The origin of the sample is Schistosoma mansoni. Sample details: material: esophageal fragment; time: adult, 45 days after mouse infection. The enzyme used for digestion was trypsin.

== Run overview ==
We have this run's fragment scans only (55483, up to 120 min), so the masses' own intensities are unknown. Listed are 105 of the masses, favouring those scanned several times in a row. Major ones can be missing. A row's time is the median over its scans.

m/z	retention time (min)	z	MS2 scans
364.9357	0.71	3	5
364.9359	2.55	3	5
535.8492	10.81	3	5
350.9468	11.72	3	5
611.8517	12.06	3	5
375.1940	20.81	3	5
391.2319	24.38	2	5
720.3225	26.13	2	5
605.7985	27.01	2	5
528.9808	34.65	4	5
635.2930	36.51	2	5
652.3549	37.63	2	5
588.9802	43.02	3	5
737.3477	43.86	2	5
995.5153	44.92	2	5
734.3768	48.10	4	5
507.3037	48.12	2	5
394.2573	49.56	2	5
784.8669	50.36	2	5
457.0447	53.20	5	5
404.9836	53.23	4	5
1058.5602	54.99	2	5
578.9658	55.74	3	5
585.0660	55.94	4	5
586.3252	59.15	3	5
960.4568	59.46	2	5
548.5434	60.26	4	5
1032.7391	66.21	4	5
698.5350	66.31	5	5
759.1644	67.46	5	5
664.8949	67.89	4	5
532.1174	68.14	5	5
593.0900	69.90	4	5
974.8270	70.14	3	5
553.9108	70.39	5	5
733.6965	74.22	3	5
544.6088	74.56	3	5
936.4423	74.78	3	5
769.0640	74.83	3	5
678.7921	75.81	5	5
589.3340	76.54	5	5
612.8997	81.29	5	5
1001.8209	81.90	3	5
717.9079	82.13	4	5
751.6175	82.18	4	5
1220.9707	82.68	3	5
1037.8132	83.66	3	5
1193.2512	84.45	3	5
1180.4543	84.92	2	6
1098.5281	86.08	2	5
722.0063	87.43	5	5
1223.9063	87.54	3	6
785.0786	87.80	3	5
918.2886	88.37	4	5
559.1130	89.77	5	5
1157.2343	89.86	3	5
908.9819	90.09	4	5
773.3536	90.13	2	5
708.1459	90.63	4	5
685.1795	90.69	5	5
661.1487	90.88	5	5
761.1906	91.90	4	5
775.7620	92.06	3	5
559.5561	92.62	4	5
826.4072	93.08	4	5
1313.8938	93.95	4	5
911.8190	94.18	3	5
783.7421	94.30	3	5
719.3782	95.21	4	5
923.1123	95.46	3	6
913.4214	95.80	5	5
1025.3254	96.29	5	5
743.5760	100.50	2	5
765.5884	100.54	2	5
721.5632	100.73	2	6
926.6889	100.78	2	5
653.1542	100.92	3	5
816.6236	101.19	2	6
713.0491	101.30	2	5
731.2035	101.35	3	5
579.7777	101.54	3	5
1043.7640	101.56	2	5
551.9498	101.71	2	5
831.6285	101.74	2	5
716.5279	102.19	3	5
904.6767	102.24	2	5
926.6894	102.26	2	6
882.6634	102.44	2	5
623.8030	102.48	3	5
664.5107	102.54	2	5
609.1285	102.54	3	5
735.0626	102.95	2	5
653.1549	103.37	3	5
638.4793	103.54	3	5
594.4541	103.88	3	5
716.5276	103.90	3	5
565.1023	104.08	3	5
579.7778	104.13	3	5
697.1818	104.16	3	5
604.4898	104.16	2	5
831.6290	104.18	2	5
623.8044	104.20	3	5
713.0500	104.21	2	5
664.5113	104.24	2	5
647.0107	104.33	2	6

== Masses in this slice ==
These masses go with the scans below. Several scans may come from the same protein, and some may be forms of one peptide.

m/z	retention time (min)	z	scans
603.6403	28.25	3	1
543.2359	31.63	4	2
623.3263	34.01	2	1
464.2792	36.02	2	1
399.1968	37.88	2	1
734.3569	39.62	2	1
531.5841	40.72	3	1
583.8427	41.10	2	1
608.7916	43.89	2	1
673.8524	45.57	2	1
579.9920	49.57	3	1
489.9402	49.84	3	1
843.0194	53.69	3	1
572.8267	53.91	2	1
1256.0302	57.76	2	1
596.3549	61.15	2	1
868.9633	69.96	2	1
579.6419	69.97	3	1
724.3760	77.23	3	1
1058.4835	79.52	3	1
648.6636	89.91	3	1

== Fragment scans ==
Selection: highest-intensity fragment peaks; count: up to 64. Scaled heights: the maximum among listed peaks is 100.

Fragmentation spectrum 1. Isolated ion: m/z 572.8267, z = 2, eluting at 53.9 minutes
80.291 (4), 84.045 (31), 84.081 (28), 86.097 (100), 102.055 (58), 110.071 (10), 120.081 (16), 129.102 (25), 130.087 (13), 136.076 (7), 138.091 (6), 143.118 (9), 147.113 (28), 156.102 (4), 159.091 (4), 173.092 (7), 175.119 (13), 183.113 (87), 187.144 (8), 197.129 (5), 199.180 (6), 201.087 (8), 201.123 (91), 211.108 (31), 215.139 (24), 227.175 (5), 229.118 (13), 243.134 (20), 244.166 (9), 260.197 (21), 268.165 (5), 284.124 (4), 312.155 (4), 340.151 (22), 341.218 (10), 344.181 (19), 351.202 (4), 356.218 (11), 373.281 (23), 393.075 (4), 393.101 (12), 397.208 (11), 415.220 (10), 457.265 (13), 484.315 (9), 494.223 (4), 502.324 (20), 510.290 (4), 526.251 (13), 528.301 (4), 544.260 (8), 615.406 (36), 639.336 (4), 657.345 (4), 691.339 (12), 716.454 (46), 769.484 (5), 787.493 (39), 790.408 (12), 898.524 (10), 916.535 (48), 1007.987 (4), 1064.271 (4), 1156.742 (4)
Peptide call: EVEATLELLK (confident, 99%)
From: PH domain-containing protein (G4VRK9)
Fragment assignments:
- 84.045: imm E-H2O
- 84.081: imm K-NH3
- 86.097: imm L/I
- 102.055: a1
- 129.102: y1-H2O
- 130.087: y1-NH3
- 147.113: y1
- 173.092: internal-AT
- 187.144: internal-TL-CO
- 197.129: internal-TL-H2O
- 199.180: internal-LL-CO
- 201.087: internal-EA
- 201.123: a2
- 211.108: b2-H2O
- 215.139: internal-TL
- 227.175: internal-LL
- 229.118: b2
- 243.134: internal-LE
- 260.197: y2
- 340.151: b3-H2O
- 344.181: internal-TLE
- 356.218: internal-LEL
- 373.281: y3
- 415.220: internal-EATL
- 457.265: internal-TLEL
- 484.315: y4-H2O
- 502.324: y4
- 615.406: y5
- 716.454: y6
- 769.484: y7-H2O
- 787.493: y7
- 898.524: y8-H2O
- 916.535: y8

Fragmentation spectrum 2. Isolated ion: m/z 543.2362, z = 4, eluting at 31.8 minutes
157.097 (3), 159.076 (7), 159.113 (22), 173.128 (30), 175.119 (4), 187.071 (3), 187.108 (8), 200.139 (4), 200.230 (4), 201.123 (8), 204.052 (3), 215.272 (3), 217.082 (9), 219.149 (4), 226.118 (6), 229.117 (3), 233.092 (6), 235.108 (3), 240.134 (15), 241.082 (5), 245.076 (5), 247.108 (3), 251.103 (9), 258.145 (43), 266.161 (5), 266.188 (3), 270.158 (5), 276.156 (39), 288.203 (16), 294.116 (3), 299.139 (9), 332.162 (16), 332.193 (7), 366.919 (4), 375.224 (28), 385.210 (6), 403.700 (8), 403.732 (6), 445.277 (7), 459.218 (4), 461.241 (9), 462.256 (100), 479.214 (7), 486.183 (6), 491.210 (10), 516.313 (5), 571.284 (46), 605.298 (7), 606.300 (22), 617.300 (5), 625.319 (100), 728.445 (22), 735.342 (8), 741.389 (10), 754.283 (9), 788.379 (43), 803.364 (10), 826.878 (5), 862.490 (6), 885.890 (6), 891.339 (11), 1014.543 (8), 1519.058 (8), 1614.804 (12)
Peptide call: unidentified

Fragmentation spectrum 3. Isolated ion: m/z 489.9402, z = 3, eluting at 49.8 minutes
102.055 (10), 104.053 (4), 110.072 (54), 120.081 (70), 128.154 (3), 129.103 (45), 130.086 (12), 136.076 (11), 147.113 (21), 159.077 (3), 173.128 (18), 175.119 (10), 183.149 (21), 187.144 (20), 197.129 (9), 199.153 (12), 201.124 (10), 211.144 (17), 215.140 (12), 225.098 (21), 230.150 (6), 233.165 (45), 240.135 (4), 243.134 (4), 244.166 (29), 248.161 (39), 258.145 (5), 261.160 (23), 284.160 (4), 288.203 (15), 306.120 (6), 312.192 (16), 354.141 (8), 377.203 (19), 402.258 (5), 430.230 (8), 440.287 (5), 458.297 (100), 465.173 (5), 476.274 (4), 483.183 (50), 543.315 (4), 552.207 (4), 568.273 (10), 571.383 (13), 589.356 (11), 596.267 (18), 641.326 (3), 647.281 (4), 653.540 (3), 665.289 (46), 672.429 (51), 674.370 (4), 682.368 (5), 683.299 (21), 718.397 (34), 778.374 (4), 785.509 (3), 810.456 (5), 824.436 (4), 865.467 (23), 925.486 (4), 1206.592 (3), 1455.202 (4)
Peptide call: HSEELSLTLPITK (confident, 99%)
From: PH domain-containing protein (G4VRK9)
Fragment assignments:
- 102.055: imm E
- 110.072: imm H
- 129.103: y1-H2O
- 130.086: y1-NH3
- 147.113: y1
- 173.128: internal-LS-CO
- 183.149: internal-LP-CO
- 187.144: internal-LT-CO
- 197.129: internal-LT-H2O
- 201.124: internal-LS
- 211.144: internal-LP
- 215.140: internal-LT
- 225.098: b2
- 230.150: y2-H2O
- 243.134: internal-EL
- 248.161: y2
- 312.192: internal-TLP
- 354.141: b3
- 440.287: y4-H2O
- 458.297: y4
- 465.173: b4-H2O
- 483.183: b4
- 568.273: a5
- 571.383: y5
- 596.267: b5
- 665.289: b6-H2O
- 672.429: y6
- 683.299: b6
- 778.374: b7-H2O
- 785.509: y7

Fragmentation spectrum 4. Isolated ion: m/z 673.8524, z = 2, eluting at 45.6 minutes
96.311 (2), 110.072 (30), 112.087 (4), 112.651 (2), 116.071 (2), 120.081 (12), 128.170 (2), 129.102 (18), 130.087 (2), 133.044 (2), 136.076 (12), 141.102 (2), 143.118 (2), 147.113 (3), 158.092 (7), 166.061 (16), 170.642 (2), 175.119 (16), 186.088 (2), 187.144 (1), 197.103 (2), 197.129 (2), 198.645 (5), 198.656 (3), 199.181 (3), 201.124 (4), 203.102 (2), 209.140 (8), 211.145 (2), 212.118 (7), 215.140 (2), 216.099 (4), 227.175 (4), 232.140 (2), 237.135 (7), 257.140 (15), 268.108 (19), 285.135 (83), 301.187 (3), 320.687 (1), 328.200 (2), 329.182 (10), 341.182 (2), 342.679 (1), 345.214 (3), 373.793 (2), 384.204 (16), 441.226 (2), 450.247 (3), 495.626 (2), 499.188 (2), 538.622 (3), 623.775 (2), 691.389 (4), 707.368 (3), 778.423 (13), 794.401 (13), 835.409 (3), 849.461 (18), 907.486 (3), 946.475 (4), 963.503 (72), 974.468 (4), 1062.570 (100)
Peptide call: FHVNASLQAFGR (confident, 99%)
From: Rab GDP dissociation inhibitor (G4VC25)
Fragment assignments:
- 110.072: imm H
- 112.087: imm R-NH3
- 120.081: imm F
- 158.092: y1-NH3
- 175.119: y1
- 186.088: internal-NA
- 201.124: internal-SL
- 209.140: internal-HV-CO
- 232.140: y2
- 237.135: internal-HV
- 257.140: a2
- 285.135: b2
- 329.182: internal-SLQ
- 384.204: b3
- 450.247: y4
- 691.389: y6
- 778.423: y7
- 849.461: y8
- 946.475: y9-NH3
- 963.503: y9
- 1062.570: y10

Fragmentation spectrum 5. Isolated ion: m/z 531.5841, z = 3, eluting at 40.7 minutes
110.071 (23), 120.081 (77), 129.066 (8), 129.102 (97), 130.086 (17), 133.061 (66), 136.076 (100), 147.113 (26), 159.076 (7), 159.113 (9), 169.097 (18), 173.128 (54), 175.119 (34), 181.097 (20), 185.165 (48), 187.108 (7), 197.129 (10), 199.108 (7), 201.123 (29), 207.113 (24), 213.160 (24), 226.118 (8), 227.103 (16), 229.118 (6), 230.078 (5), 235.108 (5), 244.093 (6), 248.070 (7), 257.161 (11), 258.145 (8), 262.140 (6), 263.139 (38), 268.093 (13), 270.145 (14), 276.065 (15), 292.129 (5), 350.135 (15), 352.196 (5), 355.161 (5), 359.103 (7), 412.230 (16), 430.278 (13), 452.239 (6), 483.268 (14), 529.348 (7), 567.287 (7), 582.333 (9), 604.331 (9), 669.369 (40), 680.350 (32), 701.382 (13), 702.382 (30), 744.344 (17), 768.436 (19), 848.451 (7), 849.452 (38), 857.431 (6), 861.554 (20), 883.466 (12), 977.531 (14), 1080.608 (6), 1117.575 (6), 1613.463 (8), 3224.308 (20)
Peptide call: DC(cam)TVSFDVSVAHQK (confident, 99%)
From: PH domain-containing protein (G4VRK9)
Fragment assignments:
- 110.071: imm H
- 120.081: imm F
- 129.102: y1-H2O
- 130.086: y1-NH3
- 147.113: y1
- 248.070: a2
- 257.161: y2-H2O
- 258.145: y2-NH3
- 276.065: b2
- 350.135: internal-SFD
- 359.103: b3-H2O
- 412.230: y3
- 483.268: y4
- 582.333: y5
- 669.369: y6
- 768.436: y7
- 883.466: y8
- 1117.575: y10

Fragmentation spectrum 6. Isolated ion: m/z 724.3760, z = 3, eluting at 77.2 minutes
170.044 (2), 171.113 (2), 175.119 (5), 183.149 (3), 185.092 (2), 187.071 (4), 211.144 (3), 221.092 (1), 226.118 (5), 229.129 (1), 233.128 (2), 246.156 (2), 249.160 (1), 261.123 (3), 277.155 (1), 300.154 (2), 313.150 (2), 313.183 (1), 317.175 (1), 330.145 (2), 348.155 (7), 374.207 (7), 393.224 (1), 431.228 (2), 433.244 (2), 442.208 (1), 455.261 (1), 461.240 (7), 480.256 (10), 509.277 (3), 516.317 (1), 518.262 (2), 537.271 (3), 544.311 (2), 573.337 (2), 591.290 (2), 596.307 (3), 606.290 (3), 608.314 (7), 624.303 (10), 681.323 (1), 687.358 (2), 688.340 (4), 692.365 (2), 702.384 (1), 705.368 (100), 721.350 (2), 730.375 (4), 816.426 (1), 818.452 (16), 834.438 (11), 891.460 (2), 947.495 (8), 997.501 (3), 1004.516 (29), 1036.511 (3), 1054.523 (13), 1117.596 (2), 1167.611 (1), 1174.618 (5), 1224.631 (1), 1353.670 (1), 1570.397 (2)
Peptide call: SPYLYPLYGLGELPQSFAR (confident, 99%)
From: Rab GDP dissociation inhibitor (G4VC25)
Fragment assignments:
- 171.113: internal-GL
- 175.119: y1
- 183.149: internal-PL-CO
- 185.092: b2
- 187.071: internal-GE
- 211.144: internal-PL
- 221.092: internal-YG
- 226.118: internal-PQ
- 229.129: y2-NH3
- 233.128: internal-PY-CO
- 246.156: y2
- 249.160: internal-YL-CO
- 261.123: internal-PY
- 277.155: internal-YL
- 300.154: internal-LGE
- 313.150: internal-PQS
- 330.145: b3-H2O
- 348.155: b3
- 374.207: internal-PYL
- 393.224: y3
- 431.228: internal-PLYG
- 433.244: a4
- 461.240: b4
- 480.256: y4
- 537.271: internal-PYLY
- 544.311: internal-PLYGL
- 591.290: y5-NH3
- 596.307: a5
- 606.290: b5-H2O
- 608.314: y5
- 624.303: b5
- 687.358: y6-H2O
- 688.340: y6-NH3
- 705.368: y6
- 721.350: b6
- 816.426: b7-H2O
- 818.452: y7
- 834.438: b7
- 947.495: y8
- 997.501: b8
- 1004.516: y9
- 1036.511: b9-H2O
- 1054.523: b9
- 1117.596: y10
- 1167.611: b10
- 1174.618: y11
- 1224.631: b11
- 1353.670: b12

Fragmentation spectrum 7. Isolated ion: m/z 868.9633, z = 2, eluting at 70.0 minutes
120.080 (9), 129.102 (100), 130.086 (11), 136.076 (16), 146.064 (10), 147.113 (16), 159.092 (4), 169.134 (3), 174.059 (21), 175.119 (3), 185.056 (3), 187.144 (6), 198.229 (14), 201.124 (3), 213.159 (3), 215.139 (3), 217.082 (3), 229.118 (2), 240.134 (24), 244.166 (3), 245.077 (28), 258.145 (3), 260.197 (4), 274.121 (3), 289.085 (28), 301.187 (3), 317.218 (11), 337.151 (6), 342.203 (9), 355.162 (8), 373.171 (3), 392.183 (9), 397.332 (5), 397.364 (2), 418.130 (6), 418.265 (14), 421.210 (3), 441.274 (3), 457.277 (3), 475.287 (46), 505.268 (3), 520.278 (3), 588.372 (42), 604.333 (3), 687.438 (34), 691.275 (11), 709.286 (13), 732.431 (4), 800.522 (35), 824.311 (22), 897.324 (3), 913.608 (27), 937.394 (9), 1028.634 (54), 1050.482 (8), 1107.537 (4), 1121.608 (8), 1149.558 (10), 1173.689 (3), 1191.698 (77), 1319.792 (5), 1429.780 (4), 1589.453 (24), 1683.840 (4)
Peptide call: (ac)-MDEKYDIIVLGTGLK (confident, 99%)
From: Rab GDP dissociation inhibitor (G4VC25)
Fragment assignments:
- 129.102: y1-H2O
- 130.086: y1-NH3
- 136.076: imm Y
- 146.064: a1
- 147.113: y1
- 174.059: b1
- 201.124: internal-DI-CO
- 213.159: internal-IV
- 217.082: internal-DE-CO
- 229.118: internal-DI
- 240.134: internal-EK-H2O
- 245.077: internal-DE
- 258.145: internal-EK
- 260.197: y2
- 289.085: b2
- 317.218: y3
- 342.203: internal-DII
- 355.162: internal-DEK-H2O
- 373.171: internal-DEK
- 392.183: internal-YDI
- 418.130: b3
- 418.265: y4
- 421.210: internal-EKY
- 441.274: internal-DIIV
- 457.277: y5-H2O
- 475.287: y5
- 505.268: internal-YDII
- 520.278: internal-KYDI
- 588.372: y6
- 687.438: y7
- 691.275: b5-H2O
- 709.286: b5
- 800.522: y8
- 824.311: b6
- 913.608: y9
- 937.394: b7
- 1028.634: y10
- 1050.482: b8
- 1149.558: b9
- 1173.689: y11-H2O
- 1191.698: y11
- 1319.792: y12

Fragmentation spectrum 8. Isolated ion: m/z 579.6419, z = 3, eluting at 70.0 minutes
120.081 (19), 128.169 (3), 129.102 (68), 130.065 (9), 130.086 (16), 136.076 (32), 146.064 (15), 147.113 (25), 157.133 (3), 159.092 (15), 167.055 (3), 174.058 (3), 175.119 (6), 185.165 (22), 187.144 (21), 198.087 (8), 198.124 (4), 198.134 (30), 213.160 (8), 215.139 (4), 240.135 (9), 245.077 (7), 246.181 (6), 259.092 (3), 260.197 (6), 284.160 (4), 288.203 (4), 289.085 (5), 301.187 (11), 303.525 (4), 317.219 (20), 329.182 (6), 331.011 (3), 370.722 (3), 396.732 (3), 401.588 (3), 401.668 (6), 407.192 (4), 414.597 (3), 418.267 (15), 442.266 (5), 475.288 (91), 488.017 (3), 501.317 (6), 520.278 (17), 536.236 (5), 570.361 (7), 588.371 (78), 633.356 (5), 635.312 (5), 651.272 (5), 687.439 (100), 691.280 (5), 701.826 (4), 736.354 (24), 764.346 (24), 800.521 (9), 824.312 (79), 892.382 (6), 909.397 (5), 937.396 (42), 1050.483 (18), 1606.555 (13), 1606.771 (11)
Same neutral mass as scan 7, at another charge and at about the same time. The peaks in common include that scan's y1, y2, y3, y4, y5, y6, y7 and y8.
Peptide call: (ac)-MDEKYDIIVLGTGLK (confident, 99%)
From: Rab GDP dissociation inhibitor (G4VC25)
Fragment assignments:
- 129.102: y1-H2O
- 130.086: y1-NH3
- 136.076: imm Y
- 146.064: a1
- 147.113: y1
- 174.058: b1
- 185.165: internal-IV-CO
- 213.160: internal-IV
- 245.077: internal-DE
- 260.197: y2
- 289.085: b2
- 317.219: y3
- 329.182: internal-LGTG
- 407.192: internal-KYD
- 418.267: y4
- 475.288: y5
- 520.278: internal-KYDI
- 536.236: internal-DEKY
- 570.361: y6-H2O
- 588.371: y6
- 687.439: y7
- 691.280: b5-H2O
- 800.521: y8
- 824.312: b6
- 909.397: a7
- 937.396: b7
- 1050.483: b8

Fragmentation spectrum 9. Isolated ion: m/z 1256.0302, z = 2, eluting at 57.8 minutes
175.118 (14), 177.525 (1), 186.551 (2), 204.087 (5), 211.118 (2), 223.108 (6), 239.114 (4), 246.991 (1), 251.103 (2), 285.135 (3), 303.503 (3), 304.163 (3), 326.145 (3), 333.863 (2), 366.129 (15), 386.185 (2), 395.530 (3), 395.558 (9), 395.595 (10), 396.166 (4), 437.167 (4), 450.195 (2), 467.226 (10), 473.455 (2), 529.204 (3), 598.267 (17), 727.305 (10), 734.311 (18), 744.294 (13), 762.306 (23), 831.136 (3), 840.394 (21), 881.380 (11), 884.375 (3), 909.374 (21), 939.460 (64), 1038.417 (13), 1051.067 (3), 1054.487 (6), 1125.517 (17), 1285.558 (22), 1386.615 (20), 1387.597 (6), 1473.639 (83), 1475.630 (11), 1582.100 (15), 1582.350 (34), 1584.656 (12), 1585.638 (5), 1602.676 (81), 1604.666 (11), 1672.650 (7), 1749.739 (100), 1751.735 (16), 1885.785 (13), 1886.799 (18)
Peptide call: SYDASTHFESTC(cam)ADVLEMYER (confident, 99%)
From: Rab GDP dissociation inhibitor (G4VC25)
Fragment assignments:
- 175.118: y1
- 211.118: internal-TH-CO
- 223.108: a2
- 239.114: internal-TH
- 251.103: b2
- 285.135: internal-HF
- 304.163: y2
- 326.145: internal-STH
- 366.129: b3
- 386.185: internal-THF
- 437.167: b4
- 450.195: y3-NH3
- 467.226: y3
- 598.267: y4
- 727.305: y5
- 734.311: a7
- 744.294: b7-H2O
- 762.306: b7
- 840.394: y6
- 881.380: a8
- 909.374: b8
- 939.460: y7
- 1038.417: b9
- 1054.487: y8
- 1125.517: y9
- 1285.558: y10
- 1386.615: y11
- 1473.639: y12
- 1584.656: y13-H2O
- 1585.638: y13-NH3
- 1602.676: y13
- 1749.739: y14
- 1886.799: y15

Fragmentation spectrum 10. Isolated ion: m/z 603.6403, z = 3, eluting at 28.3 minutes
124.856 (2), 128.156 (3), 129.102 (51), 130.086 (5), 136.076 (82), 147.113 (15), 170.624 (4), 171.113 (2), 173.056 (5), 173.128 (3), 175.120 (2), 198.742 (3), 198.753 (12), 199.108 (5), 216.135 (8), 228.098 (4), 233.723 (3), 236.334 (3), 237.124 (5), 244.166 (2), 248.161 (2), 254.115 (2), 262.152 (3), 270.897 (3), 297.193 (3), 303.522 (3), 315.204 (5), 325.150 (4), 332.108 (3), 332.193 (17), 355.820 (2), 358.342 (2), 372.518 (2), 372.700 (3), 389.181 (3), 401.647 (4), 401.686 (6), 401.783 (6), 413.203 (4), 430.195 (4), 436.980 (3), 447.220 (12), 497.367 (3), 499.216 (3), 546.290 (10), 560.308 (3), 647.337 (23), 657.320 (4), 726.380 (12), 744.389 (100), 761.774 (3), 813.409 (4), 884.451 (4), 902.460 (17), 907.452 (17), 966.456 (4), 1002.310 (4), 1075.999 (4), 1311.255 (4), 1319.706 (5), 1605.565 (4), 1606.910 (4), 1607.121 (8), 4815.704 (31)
Peptide call: SKVPSSASSAYPTVDGQK (confident, 99%)
From: PH domain-containing protein (G4VRK9)
Fragment assignments:
- 129.102: y1-H2O
- 130.086: y1-NH3
- 136.076: imm Y
- 147.113: y1
- 173.056: internal-DG
- 199.108: b2-NH3
- 216.135: b2
- 297.193: b3-H2O
- 315.204: b3
- 332.193: y3
- 372.700: b8++
- 413.203: internal-PTVD
- 430.195: y4-NH3
- 447.220: y4
- 546.290: y5
- 647.337: y6
- 726.380: b8-H2O
- 744.389: b8
- 813.409: b9-H2O
- 884.451: b10-H2O
- 902.460: b10
- 907.452: y8

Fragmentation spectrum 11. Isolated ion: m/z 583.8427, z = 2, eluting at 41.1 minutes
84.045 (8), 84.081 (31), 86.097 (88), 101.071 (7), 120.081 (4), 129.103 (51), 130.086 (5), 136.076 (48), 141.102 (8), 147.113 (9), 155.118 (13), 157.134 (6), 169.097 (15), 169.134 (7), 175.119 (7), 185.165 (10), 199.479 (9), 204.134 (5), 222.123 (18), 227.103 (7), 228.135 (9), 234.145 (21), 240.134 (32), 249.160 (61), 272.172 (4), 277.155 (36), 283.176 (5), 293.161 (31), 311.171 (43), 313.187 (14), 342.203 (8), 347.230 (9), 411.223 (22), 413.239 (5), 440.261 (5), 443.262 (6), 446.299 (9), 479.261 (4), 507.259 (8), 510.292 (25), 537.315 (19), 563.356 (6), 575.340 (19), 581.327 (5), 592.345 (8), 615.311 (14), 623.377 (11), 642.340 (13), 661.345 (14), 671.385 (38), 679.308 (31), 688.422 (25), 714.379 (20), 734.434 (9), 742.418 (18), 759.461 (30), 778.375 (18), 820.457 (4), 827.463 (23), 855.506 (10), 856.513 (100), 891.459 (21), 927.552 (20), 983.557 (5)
Peptide call: (pyro)-QKAPAIEVISK (confident, 99%)
From: Rab GDP dissociation inhibitor (G4VC25)
Fragment assignments:
- 84.045: a1
- 84.081: imm K-NH3
- 86.097: imm L/I
- 101.071: imm Q
- 129.103: y1-H2O
- 130.086: y1-NH3
- 141.102: internal-AP-CO
- 147.113: y1
- 169.097: internal-AP
- 222.123: b2-H2O
- 234.145: y2
- 240.134: b2
- 283.176: a3
- 293.161: b3-H2O
- 311.171: b3
- 342.203: internal-IEV
- 347.230: y3
- 411.223: internal-PAIE
- 413.239: internal-AIEV
- 446.299: y4
- 479.261: b5
- 510.292: internal-PAIEV
- 575.340: y5
- 592.345: b6
- 623.377: internal-PAIEVI
- 688.422: y6
- 759.461: y7
- 820.457: b8
- 856.513: y8
- 927.552: y9
Another precursor seems to contribute: YIIVGDM(ox)GVGK/2 at m/z 584.31, with y2 204.134, b2 277.155, y5 507.259, y7 679.308, y8 778.375, y9 891.459

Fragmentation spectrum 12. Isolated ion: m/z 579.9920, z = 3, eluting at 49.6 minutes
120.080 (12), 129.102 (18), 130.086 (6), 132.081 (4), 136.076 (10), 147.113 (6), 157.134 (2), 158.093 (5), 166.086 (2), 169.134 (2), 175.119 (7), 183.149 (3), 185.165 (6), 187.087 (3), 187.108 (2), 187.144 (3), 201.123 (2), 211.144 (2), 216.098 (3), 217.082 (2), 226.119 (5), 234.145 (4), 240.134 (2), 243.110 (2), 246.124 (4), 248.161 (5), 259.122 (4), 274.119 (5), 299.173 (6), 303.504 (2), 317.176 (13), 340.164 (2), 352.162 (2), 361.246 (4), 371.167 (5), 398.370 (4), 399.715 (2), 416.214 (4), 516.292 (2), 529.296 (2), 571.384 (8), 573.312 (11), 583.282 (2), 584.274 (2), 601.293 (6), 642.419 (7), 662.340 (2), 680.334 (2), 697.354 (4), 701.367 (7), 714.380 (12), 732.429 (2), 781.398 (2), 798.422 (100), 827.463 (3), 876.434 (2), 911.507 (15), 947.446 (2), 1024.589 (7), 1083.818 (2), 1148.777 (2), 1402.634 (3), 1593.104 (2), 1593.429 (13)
Peptide call: NALSSQIIIPQNQVGR (confident, 99%)
From: Rab GDP dissociation inhibitor (G4VC25)
Fragment assignments:
- 158.093: a2
- 175.119: y1
- 183.149: internal-IP-CO
- 201.123: internal-LS
- 211.144: internal-IP
- 216.098: internal-SQ
- 226.119: internal-PQ
- 243.110: internal-QN
- 299.173: b3
- 340.164: internal-PQN
- 371.167: internal-QNQ
- 399.715: y7++
- 416.214: internal-LSSQ
- 573.312: y5
- 583.282: b6-H2O
- 584.274: b6-NH3
- 601.293: b6
- 697.354: b7-NH3
- 701.367: y6
- 714.380: b7
- 781.398: y7-NH3
- 798.422: y7
- 827.463: b8
- 911.507: y8
- 1024.589: y9

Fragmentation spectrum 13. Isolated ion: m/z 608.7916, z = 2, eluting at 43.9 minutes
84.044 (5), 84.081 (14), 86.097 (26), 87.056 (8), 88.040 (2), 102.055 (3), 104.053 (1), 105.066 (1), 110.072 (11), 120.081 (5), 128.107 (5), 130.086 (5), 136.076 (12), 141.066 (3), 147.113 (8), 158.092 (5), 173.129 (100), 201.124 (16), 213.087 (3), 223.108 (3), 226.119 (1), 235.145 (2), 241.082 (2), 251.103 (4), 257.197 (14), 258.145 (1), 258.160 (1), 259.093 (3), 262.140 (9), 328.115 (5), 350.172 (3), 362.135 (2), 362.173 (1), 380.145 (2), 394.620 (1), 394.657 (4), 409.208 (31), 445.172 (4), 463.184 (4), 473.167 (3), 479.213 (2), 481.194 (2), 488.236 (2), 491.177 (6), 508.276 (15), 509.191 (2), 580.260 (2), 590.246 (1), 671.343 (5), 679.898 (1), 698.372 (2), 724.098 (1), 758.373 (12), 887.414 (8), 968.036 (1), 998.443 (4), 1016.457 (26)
Peptide call: SIEESYVFDK (confident, 99%)
From: Rab GDP dissociation inhibitor (G4VC25)
Fragment assignments:
- 84.044: imm E-H2O
- 84.081: imm K-NH3
- 86.097: imm L/I
- 88.040: imm D
- 102.055: imm E
- 120.081: imm F
- 130.086: y1-NH3
- 136.076: imm Y
- 147.113: y1
- 173.129: a2
- 201.124: b2
- 223.108: internal-SY-CO
- 241.082: internal-EE-H2O
- 251.103: internal-SY
- 259.093: internal-EE
- 262.140: y2
- 350.172: internal-SYV
- 362.135: internal-ESY-H2O
- 362.173: internal-VFD
- 380.145: internal-ESY
- 409.208: y3
- 479.213: internal-ESYV
- 508.276: y4
- 509.191: internal-EESY
- 671.343: y5
- 758.373: y6
- 887.414: y7
- 998.443: y8-H2O
- 1016.457: y8

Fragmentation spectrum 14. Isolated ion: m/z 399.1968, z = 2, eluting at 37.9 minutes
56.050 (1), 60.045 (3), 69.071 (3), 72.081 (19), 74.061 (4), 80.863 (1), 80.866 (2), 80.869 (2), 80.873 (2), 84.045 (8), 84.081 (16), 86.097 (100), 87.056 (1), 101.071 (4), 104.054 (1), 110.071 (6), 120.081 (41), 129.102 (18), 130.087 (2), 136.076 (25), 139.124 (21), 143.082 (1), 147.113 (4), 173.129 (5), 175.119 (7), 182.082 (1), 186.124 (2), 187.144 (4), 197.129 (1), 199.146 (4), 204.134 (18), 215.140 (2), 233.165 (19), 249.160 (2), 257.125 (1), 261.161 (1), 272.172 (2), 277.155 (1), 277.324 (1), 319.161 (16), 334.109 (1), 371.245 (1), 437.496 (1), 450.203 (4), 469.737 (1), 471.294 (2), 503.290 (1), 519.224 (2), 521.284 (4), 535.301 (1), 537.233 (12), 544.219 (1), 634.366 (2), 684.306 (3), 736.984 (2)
Peptide call: FLM(ox)ADGK (fairly confident, 95%)
From: Rab GDP dissociation inhibitor (G4VC25)
Fragment assignments:
- 84.081: imm K-NH3
- 86.097: imm L/I
- 104.054: imm M
- 120.081: imm F
- 129.102: y1-H2O
- 130.087: y1-NH3
- 147.113: y1
- 186.124: y2-H2O
- 204.134: y2
- 233.165: a2
- 261.161: b2
- 319.161: y3
- 334.109: internal-M(ox)AD
- 519.224: y5-H2O
- 537.233: y5

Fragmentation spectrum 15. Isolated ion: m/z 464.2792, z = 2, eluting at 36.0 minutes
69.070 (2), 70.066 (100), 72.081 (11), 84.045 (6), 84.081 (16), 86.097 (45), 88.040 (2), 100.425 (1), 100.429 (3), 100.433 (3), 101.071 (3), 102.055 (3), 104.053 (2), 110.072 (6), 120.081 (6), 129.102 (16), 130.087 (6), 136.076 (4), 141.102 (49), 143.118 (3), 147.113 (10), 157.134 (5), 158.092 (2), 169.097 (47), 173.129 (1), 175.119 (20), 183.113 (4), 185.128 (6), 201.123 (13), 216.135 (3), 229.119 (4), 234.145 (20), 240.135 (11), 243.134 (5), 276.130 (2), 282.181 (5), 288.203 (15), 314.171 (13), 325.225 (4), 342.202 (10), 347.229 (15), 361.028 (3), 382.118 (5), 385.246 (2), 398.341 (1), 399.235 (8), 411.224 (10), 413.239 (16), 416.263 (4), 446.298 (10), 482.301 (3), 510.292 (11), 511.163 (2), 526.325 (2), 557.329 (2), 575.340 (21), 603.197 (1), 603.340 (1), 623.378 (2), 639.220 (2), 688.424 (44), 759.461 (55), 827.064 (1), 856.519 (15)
Compared with scan 11, the neutral mass is about 239.13 Da lighter. Shared peaks include that scan's y1, y2, y3, y4, y5, y6, y7 and y8. Moved by the same mass: that scan's b5 to 240.135 (b3 here).
Peptide call: APAIEVISK (confident, 99%)
From: Rab GDP dissociation inhibitor (G4VC25)
Fragment assignments:
- 70.066: imm P
- 72.081: imm V
- 84.045: imm E-H2O
- 84.081: imm K-NH3
- 86.097: imm L/I
- 102.055: imm E
- 129.102: y1-H2O
- 130.087: y1-NH3
- 141.102: a2
- 147.113: y1
- 157.134: internal-AI-CO
- 169.097: b2
- 173.129: internal-IS-CO
- 183.113: internal-IS-H2O
- 185.128: internal-AI
- 201.123: internal-IS
- 216.135: y2-H2O
- 229.119: internal-EV
- 234.145: y2
- 240.135: b3
- 243.134: internal-IE
- 282.181: internal-PAI
- 314.171: internal-AIE
- 342.202: internal-IEV
- 347.229: y3
- 411.224: internal-PAIE
- 413.239: internal-AIEV
- 446.298: y4
- 510.292: internal-PAIEV
- 557.329: y5-H2O
- 575.340: y5
- 623.378: internal-PAIEVI
- 688.424: y6
- 759.461: y7
- 856.519: y8

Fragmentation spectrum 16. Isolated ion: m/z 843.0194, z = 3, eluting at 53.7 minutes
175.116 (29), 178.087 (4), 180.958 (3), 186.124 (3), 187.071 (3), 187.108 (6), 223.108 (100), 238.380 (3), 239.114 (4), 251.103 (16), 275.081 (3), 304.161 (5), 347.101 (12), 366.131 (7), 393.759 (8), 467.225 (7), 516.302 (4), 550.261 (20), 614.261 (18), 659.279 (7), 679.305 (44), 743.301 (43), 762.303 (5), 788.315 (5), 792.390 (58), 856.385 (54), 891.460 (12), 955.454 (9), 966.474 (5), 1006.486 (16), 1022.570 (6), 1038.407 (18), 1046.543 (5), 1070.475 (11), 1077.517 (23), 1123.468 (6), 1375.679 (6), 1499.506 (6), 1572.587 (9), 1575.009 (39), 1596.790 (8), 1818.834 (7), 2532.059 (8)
Relative to scan 9, the neutral mass is about 15.99 Da heavier. Recurring here: scan 9's b2, b3, b7, b9, y1, y2 and y3. Shifted by that mass: that scan's y4 to 614.261, y5 to 743.301, y6 to 856.385, y7 to 955.454, y8 to 1070.475.
Peptide call: SYDASTHFESTC(cam)ADVLEM(ox)YER (confident, 99%)
From: Rab GDP dissociation inhibitor (G4VC25)
Fragment assignments:
- 175.116: y1
- 187.071: internal-DA
- 223.108: a2
- 239.114: internal-TH
- 251.103: b2
- 304.161: y2
- 347.101: internal-C(cam)AD
- 366.131: b3
- 467.225: y3
- 550.261: y4-CH4SO
- 614.261: y4
- 679.305: y5-CH4SO
- 743.301: y5
- 762.303: b7
- 792.390: y6-CH4SO
- 856.385: y6
- 891.460: y7-CH4SO
- 955.454: y7
- 1006.486: y8-CH4SO
- 1038.407: b9
- 1070.475: y8
- 1077.517: y9-CH4SO
- 1572.587: b14

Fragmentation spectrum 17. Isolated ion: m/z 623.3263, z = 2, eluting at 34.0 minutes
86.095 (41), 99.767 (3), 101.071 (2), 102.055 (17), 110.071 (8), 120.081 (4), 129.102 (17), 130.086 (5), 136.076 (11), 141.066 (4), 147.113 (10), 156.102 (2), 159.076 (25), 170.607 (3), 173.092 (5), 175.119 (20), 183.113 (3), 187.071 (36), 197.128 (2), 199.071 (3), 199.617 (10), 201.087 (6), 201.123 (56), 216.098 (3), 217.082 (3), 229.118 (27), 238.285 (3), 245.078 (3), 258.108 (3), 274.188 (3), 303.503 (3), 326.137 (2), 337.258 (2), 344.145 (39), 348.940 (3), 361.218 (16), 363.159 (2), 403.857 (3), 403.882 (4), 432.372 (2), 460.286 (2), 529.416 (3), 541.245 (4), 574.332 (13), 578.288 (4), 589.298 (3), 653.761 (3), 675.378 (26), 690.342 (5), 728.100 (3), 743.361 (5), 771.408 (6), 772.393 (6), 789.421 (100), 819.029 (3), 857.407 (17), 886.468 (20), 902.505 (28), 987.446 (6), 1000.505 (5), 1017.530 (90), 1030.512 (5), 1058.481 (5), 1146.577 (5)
Peptide call: VEDINTNVSVR (confident, 99%)
From: PH domain-containing protein (G4VRK9)
Fragment assignments:
- 86.095: imm L/I
- 102.055: imm E
- 175.119: y1
- 201.123: a2
- 216.098: internal-NT
- 217.082: internal-ED-CO
- 229.118: b2
- 245.078: internal-ED
- 274.188: y2
- 326.137: b3-H2O
- 344.145: b3
- 361.218: y3
- 460.286: y4
- 574.332: y5
- 675.378: y6
- 771.408: y7-H2O
- 772.393: y7-NH3
- 789.421: y7
- 902.505: y8
- 1000.505: y9-NH3
- 1017.530: y9
- 1146.577: y10

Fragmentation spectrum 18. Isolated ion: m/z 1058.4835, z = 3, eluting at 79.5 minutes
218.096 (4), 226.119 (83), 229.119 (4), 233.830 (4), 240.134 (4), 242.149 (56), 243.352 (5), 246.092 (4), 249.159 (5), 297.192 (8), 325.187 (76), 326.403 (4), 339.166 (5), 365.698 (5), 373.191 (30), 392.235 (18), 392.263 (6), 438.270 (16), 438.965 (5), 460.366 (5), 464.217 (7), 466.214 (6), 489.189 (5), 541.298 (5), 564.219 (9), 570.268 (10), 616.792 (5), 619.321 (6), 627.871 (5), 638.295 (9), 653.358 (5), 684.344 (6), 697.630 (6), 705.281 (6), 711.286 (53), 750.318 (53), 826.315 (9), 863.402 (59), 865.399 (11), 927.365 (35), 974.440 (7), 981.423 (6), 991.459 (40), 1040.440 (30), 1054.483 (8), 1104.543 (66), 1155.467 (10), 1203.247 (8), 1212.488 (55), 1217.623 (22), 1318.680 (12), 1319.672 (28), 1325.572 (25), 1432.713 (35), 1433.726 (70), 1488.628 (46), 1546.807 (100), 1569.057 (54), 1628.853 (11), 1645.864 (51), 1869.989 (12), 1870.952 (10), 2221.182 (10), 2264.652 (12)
Peptide call: LQMPGPSPAMSLSESTAYLGDLTDFC(cam)NDR (fairly confident, 90%)
From: PH domain-containing protein (G4VRK9)
Fragment assignments:
- 242.149: b2
- 339.166: internal-PGPS
- 373.191: b3
- 564.219: y4
- 711.286: y5
- 826.315: y6
- 927.365: y7
- 1040.440: y8
- 1155.467: y9
- 1212.488: y10
- 1325.572: y11
- 1488.628: y12
Another precursor seems to contribute: NMPQVLNTLLQLGTEC(cam)QR/2 at m/z 1058.04, with b2 246.092, b5 570.268, y6 750.318, y7 863.402, y8 991.459, y9 1104.543, y10 1217.623, y11 1318.680, y12 1432.713, y16 1869.989

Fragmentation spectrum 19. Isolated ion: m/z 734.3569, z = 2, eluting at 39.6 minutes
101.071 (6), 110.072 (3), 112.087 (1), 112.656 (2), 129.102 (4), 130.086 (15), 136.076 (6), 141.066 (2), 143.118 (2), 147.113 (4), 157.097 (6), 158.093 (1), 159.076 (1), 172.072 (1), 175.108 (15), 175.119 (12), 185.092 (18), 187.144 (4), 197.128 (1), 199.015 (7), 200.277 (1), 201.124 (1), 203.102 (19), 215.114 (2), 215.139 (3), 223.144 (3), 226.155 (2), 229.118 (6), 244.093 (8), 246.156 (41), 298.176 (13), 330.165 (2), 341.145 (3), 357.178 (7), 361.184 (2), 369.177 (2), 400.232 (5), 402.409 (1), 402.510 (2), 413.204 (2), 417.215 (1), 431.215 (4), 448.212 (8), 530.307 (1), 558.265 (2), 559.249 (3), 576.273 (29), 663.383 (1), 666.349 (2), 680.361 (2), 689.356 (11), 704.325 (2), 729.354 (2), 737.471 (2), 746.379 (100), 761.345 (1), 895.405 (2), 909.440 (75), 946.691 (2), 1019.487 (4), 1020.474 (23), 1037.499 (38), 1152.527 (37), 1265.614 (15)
Peptide call: TTLDQYGIQSDAR (confident, 99%)
From: PH domain-containing protein (G4VRK9)
Fragment assignments:
- 101.071: imm Q
- 112.087: imm R-NH3
- 136.076: imm Y
- 158.093: y1-NH3
- 175.108: a2
- 175.119: y1
- 185.092: b2-H2O
- 187.144: internal-TL-CO
- 197.128: internal-TL-H2O
- 201.124: internal-LD-CO
- 203.102: b2
- 215.139: internal-TL
- 229.118: internal-LD
- 244.093: internal-DQ
- 246.156: y2
- 298.176: b3-H2O
- 330.165: internal-TLD
- 357.178: internal-LDQ
- 361.184: y3
- 413.204: b4-H2O
- 431.215: b4
- 448.212: y4
- 558.265: y5-H2O
- 559.249: y5-NH3
- 576.273: y5
- 689.356: y6
- 704.325: b6-H2O
- 729.354: y7-NH3
- 746.379: y7
- 761.345: b7-H2O
- 909.440: y8
- 1019.487: y9-H2O
- 1020.474: y9-NH3
- 1037.499: y9
- 1152.527: y10
- 1265.614: y11

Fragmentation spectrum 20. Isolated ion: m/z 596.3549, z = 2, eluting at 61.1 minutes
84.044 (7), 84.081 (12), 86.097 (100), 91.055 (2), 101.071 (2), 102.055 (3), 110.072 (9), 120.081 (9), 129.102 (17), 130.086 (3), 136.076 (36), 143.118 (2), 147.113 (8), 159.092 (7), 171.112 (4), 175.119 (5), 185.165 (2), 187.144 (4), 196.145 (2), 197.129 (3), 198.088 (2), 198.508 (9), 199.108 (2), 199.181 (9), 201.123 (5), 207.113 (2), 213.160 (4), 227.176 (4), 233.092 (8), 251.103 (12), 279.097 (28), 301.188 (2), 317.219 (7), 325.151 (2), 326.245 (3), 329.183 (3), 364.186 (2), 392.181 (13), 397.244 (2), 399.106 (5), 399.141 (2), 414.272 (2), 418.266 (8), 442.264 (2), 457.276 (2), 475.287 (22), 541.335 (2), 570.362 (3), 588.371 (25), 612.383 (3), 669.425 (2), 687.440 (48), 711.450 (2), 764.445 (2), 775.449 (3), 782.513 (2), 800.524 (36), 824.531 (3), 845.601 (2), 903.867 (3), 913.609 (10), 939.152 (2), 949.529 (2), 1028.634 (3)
Relative to scan 8, this peptide measures about 545.21 Da lighter. The peaks in common include scan 8's y1, y3, y4, y5, y6, y7 and y8. Moved by the same mass: scan 8's b6 to 279.097 (b2 here), b7 to 392.181 (b3 here).
Peptide call: YDIIVLGTGLK (confident, 99%)
From: Rab GDP dissociation inhibitor (G4VC25)
Fragment assignments:
- 84.081: imm K-NH3
- 86.097: imm L/I
- 129.102: y1-H2O
- 130.086: y1-NH3
- 136.076: imm Y
- 143.118: internal-LG-CO
- 147.113: y1
- 171.112: internal-LG
- 185.165: internal-IV-CO
- 199.181: internal-II-CO
- 213.160: internal-IV
- 227.176: internal-II
- 251.103: a2
- 279.097: b2
- 317.219: y3
- 326.245: internal-IIV
- 329.183: internal-LGTG
- 364.186: a3
- 392.181: b3
- 418.266: y4
- 457.276: y5-H2O
- 475.287: y5
- 570.362: y6-H2O
- 588.371: y6
- 669.425: y7-H2O
- 687.440: y7
- 782.513: y8-H2O
- 800.524: y8
- 913.609: y9
- 1028.634: y10

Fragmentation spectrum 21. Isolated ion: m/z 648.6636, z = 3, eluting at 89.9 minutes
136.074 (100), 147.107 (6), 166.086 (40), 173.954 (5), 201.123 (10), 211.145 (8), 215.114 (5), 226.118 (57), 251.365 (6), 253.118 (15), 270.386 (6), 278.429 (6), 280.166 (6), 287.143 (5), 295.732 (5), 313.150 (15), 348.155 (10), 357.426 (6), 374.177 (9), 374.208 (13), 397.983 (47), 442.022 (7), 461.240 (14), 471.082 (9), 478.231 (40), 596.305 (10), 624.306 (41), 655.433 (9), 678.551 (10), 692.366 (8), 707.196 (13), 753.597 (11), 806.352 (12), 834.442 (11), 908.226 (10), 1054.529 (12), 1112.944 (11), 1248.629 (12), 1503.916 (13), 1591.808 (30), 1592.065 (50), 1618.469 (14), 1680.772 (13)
Against scan 6, this peptide measures about 227.14 Da lighter. Shared peaks include that scan's b3, b4, b5, b7 and b9. Moved by the same mass: scan 6's y3 to 166.086 (y1 here), y4 to 253.118 (y2 here), y6 to 478.231 (y4 here).
Peptide call: SPYLYPLYGLGELPQSF (confident, 99%)
From: Rab GDP dissociation inhibitor (G4VC25)
Fragment assignments:
- 136.074: imm Y
- 166.086: y1
- 253.118: y2
- 313.150: internal-PQS
- 348.155: b3
- 374.208: internal-PYL
- 461.240: b4
- 478.231: y4
- 596.305: a5
- 624.306: b5
- 834.442: b7
- 1054.529: b9

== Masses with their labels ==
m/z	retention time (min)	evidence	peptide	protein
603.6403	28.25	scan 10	SKVPSSASSAYPTVDGQK	PH domain-containing protein (G4VRK9)
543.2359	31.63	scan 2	unlabelled	-
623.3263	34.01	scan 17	VEDINTNVSVR	PH domain-containing protein (G4VRK9)
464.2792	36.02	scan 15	APAIEVISK	Rab GDP dissociation inhibitor (G4VC25)
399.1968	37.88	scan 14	FLM(ox)ADGK	Rab GDP dissociation inhibitor (G4VC25)
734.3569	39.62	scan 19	TTLDQYGIQSDAR	PH domain-containing protein (G4VRK9)
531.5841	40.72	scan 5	DC(cam)TVSFDVSVAHQK	PH domain-containing protein (G4VRK9)
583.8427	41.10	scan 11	(pyro)-QKAPAIEVISK	Rab GDP dissociation inhibitor (G4VC25)
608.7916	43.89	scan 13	SIEESYVFDK	Rab GDP dissociation inhibitor (G4VC25)
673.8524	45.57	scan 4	FHVNASLQAFGR	Rab GDP dissociation inhibitor (G4VC25)
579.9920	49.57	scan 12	NALSSQIIIPQNQVGR	Rab GDP dissociation inhibitor (G4VC25)
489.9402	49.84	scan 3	HSEELSLTLPITK	PH domain-containing protein (G4VRK9)
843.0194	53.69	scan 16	SYDASTHFESTC(cam)ADVLEM(ox)YER	Rab GDP dissociation inhibitor (G4VC25)
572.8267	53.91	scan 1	EVEATLELLK	PH domain-containing protein (G4VRK9)
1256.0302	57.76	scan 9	SYDASTHFESTC(cam)ADVLEMYER	Rab GDP dissociation inhibitor (G4VC25)
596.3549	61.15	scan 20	YDIIVLGTGLK	Rab GDP dissociation inhibitor (G4VC25)
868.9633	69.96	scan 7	(ac)-MDEKYDIIVLGTGLK	Rab GDP dissociation inhibitor (G4VC25)
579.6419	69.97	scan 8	(ac)-MDEKYDIIVLGTGLK	Rab GDP dissociation inhibitor (G4VC25)
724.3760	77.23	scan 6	SPYLYPLYGLGELPQSFAR	Rab GDP dissociation inhibitor (G4VC25)
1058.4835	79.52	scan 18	LQMPGPSPAMSLSESTAYLGDLTDFC(cam)NDR	PH domain-containing protein (G4VRK9)
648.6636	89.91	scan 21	SPYLYPLYGLGELPQSF	Rab GDP dissociation inhibitor (G4VC25)

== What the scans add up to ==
- Scans 1, 3, 5, 10, 17, 18 and 19: 7 peptides of PH domain-containing protein (G4VRK9). These scans cover residues 43-53, 96-108, 153-165, 200-217, 558-571 and 646-684 of its 854 residues.
- Scans 4, 6, 7, 8, 9, 11, 12, 13, 14, 15, 16, 20 and 21: 11 peptides of Rab GDP dissociation inhibitor (G4VC25). These scans cover residues 1-15, 56-67, 79-85, 103-112, 203-213, 227-245, 318-333 and 408-428 of its 447 residues.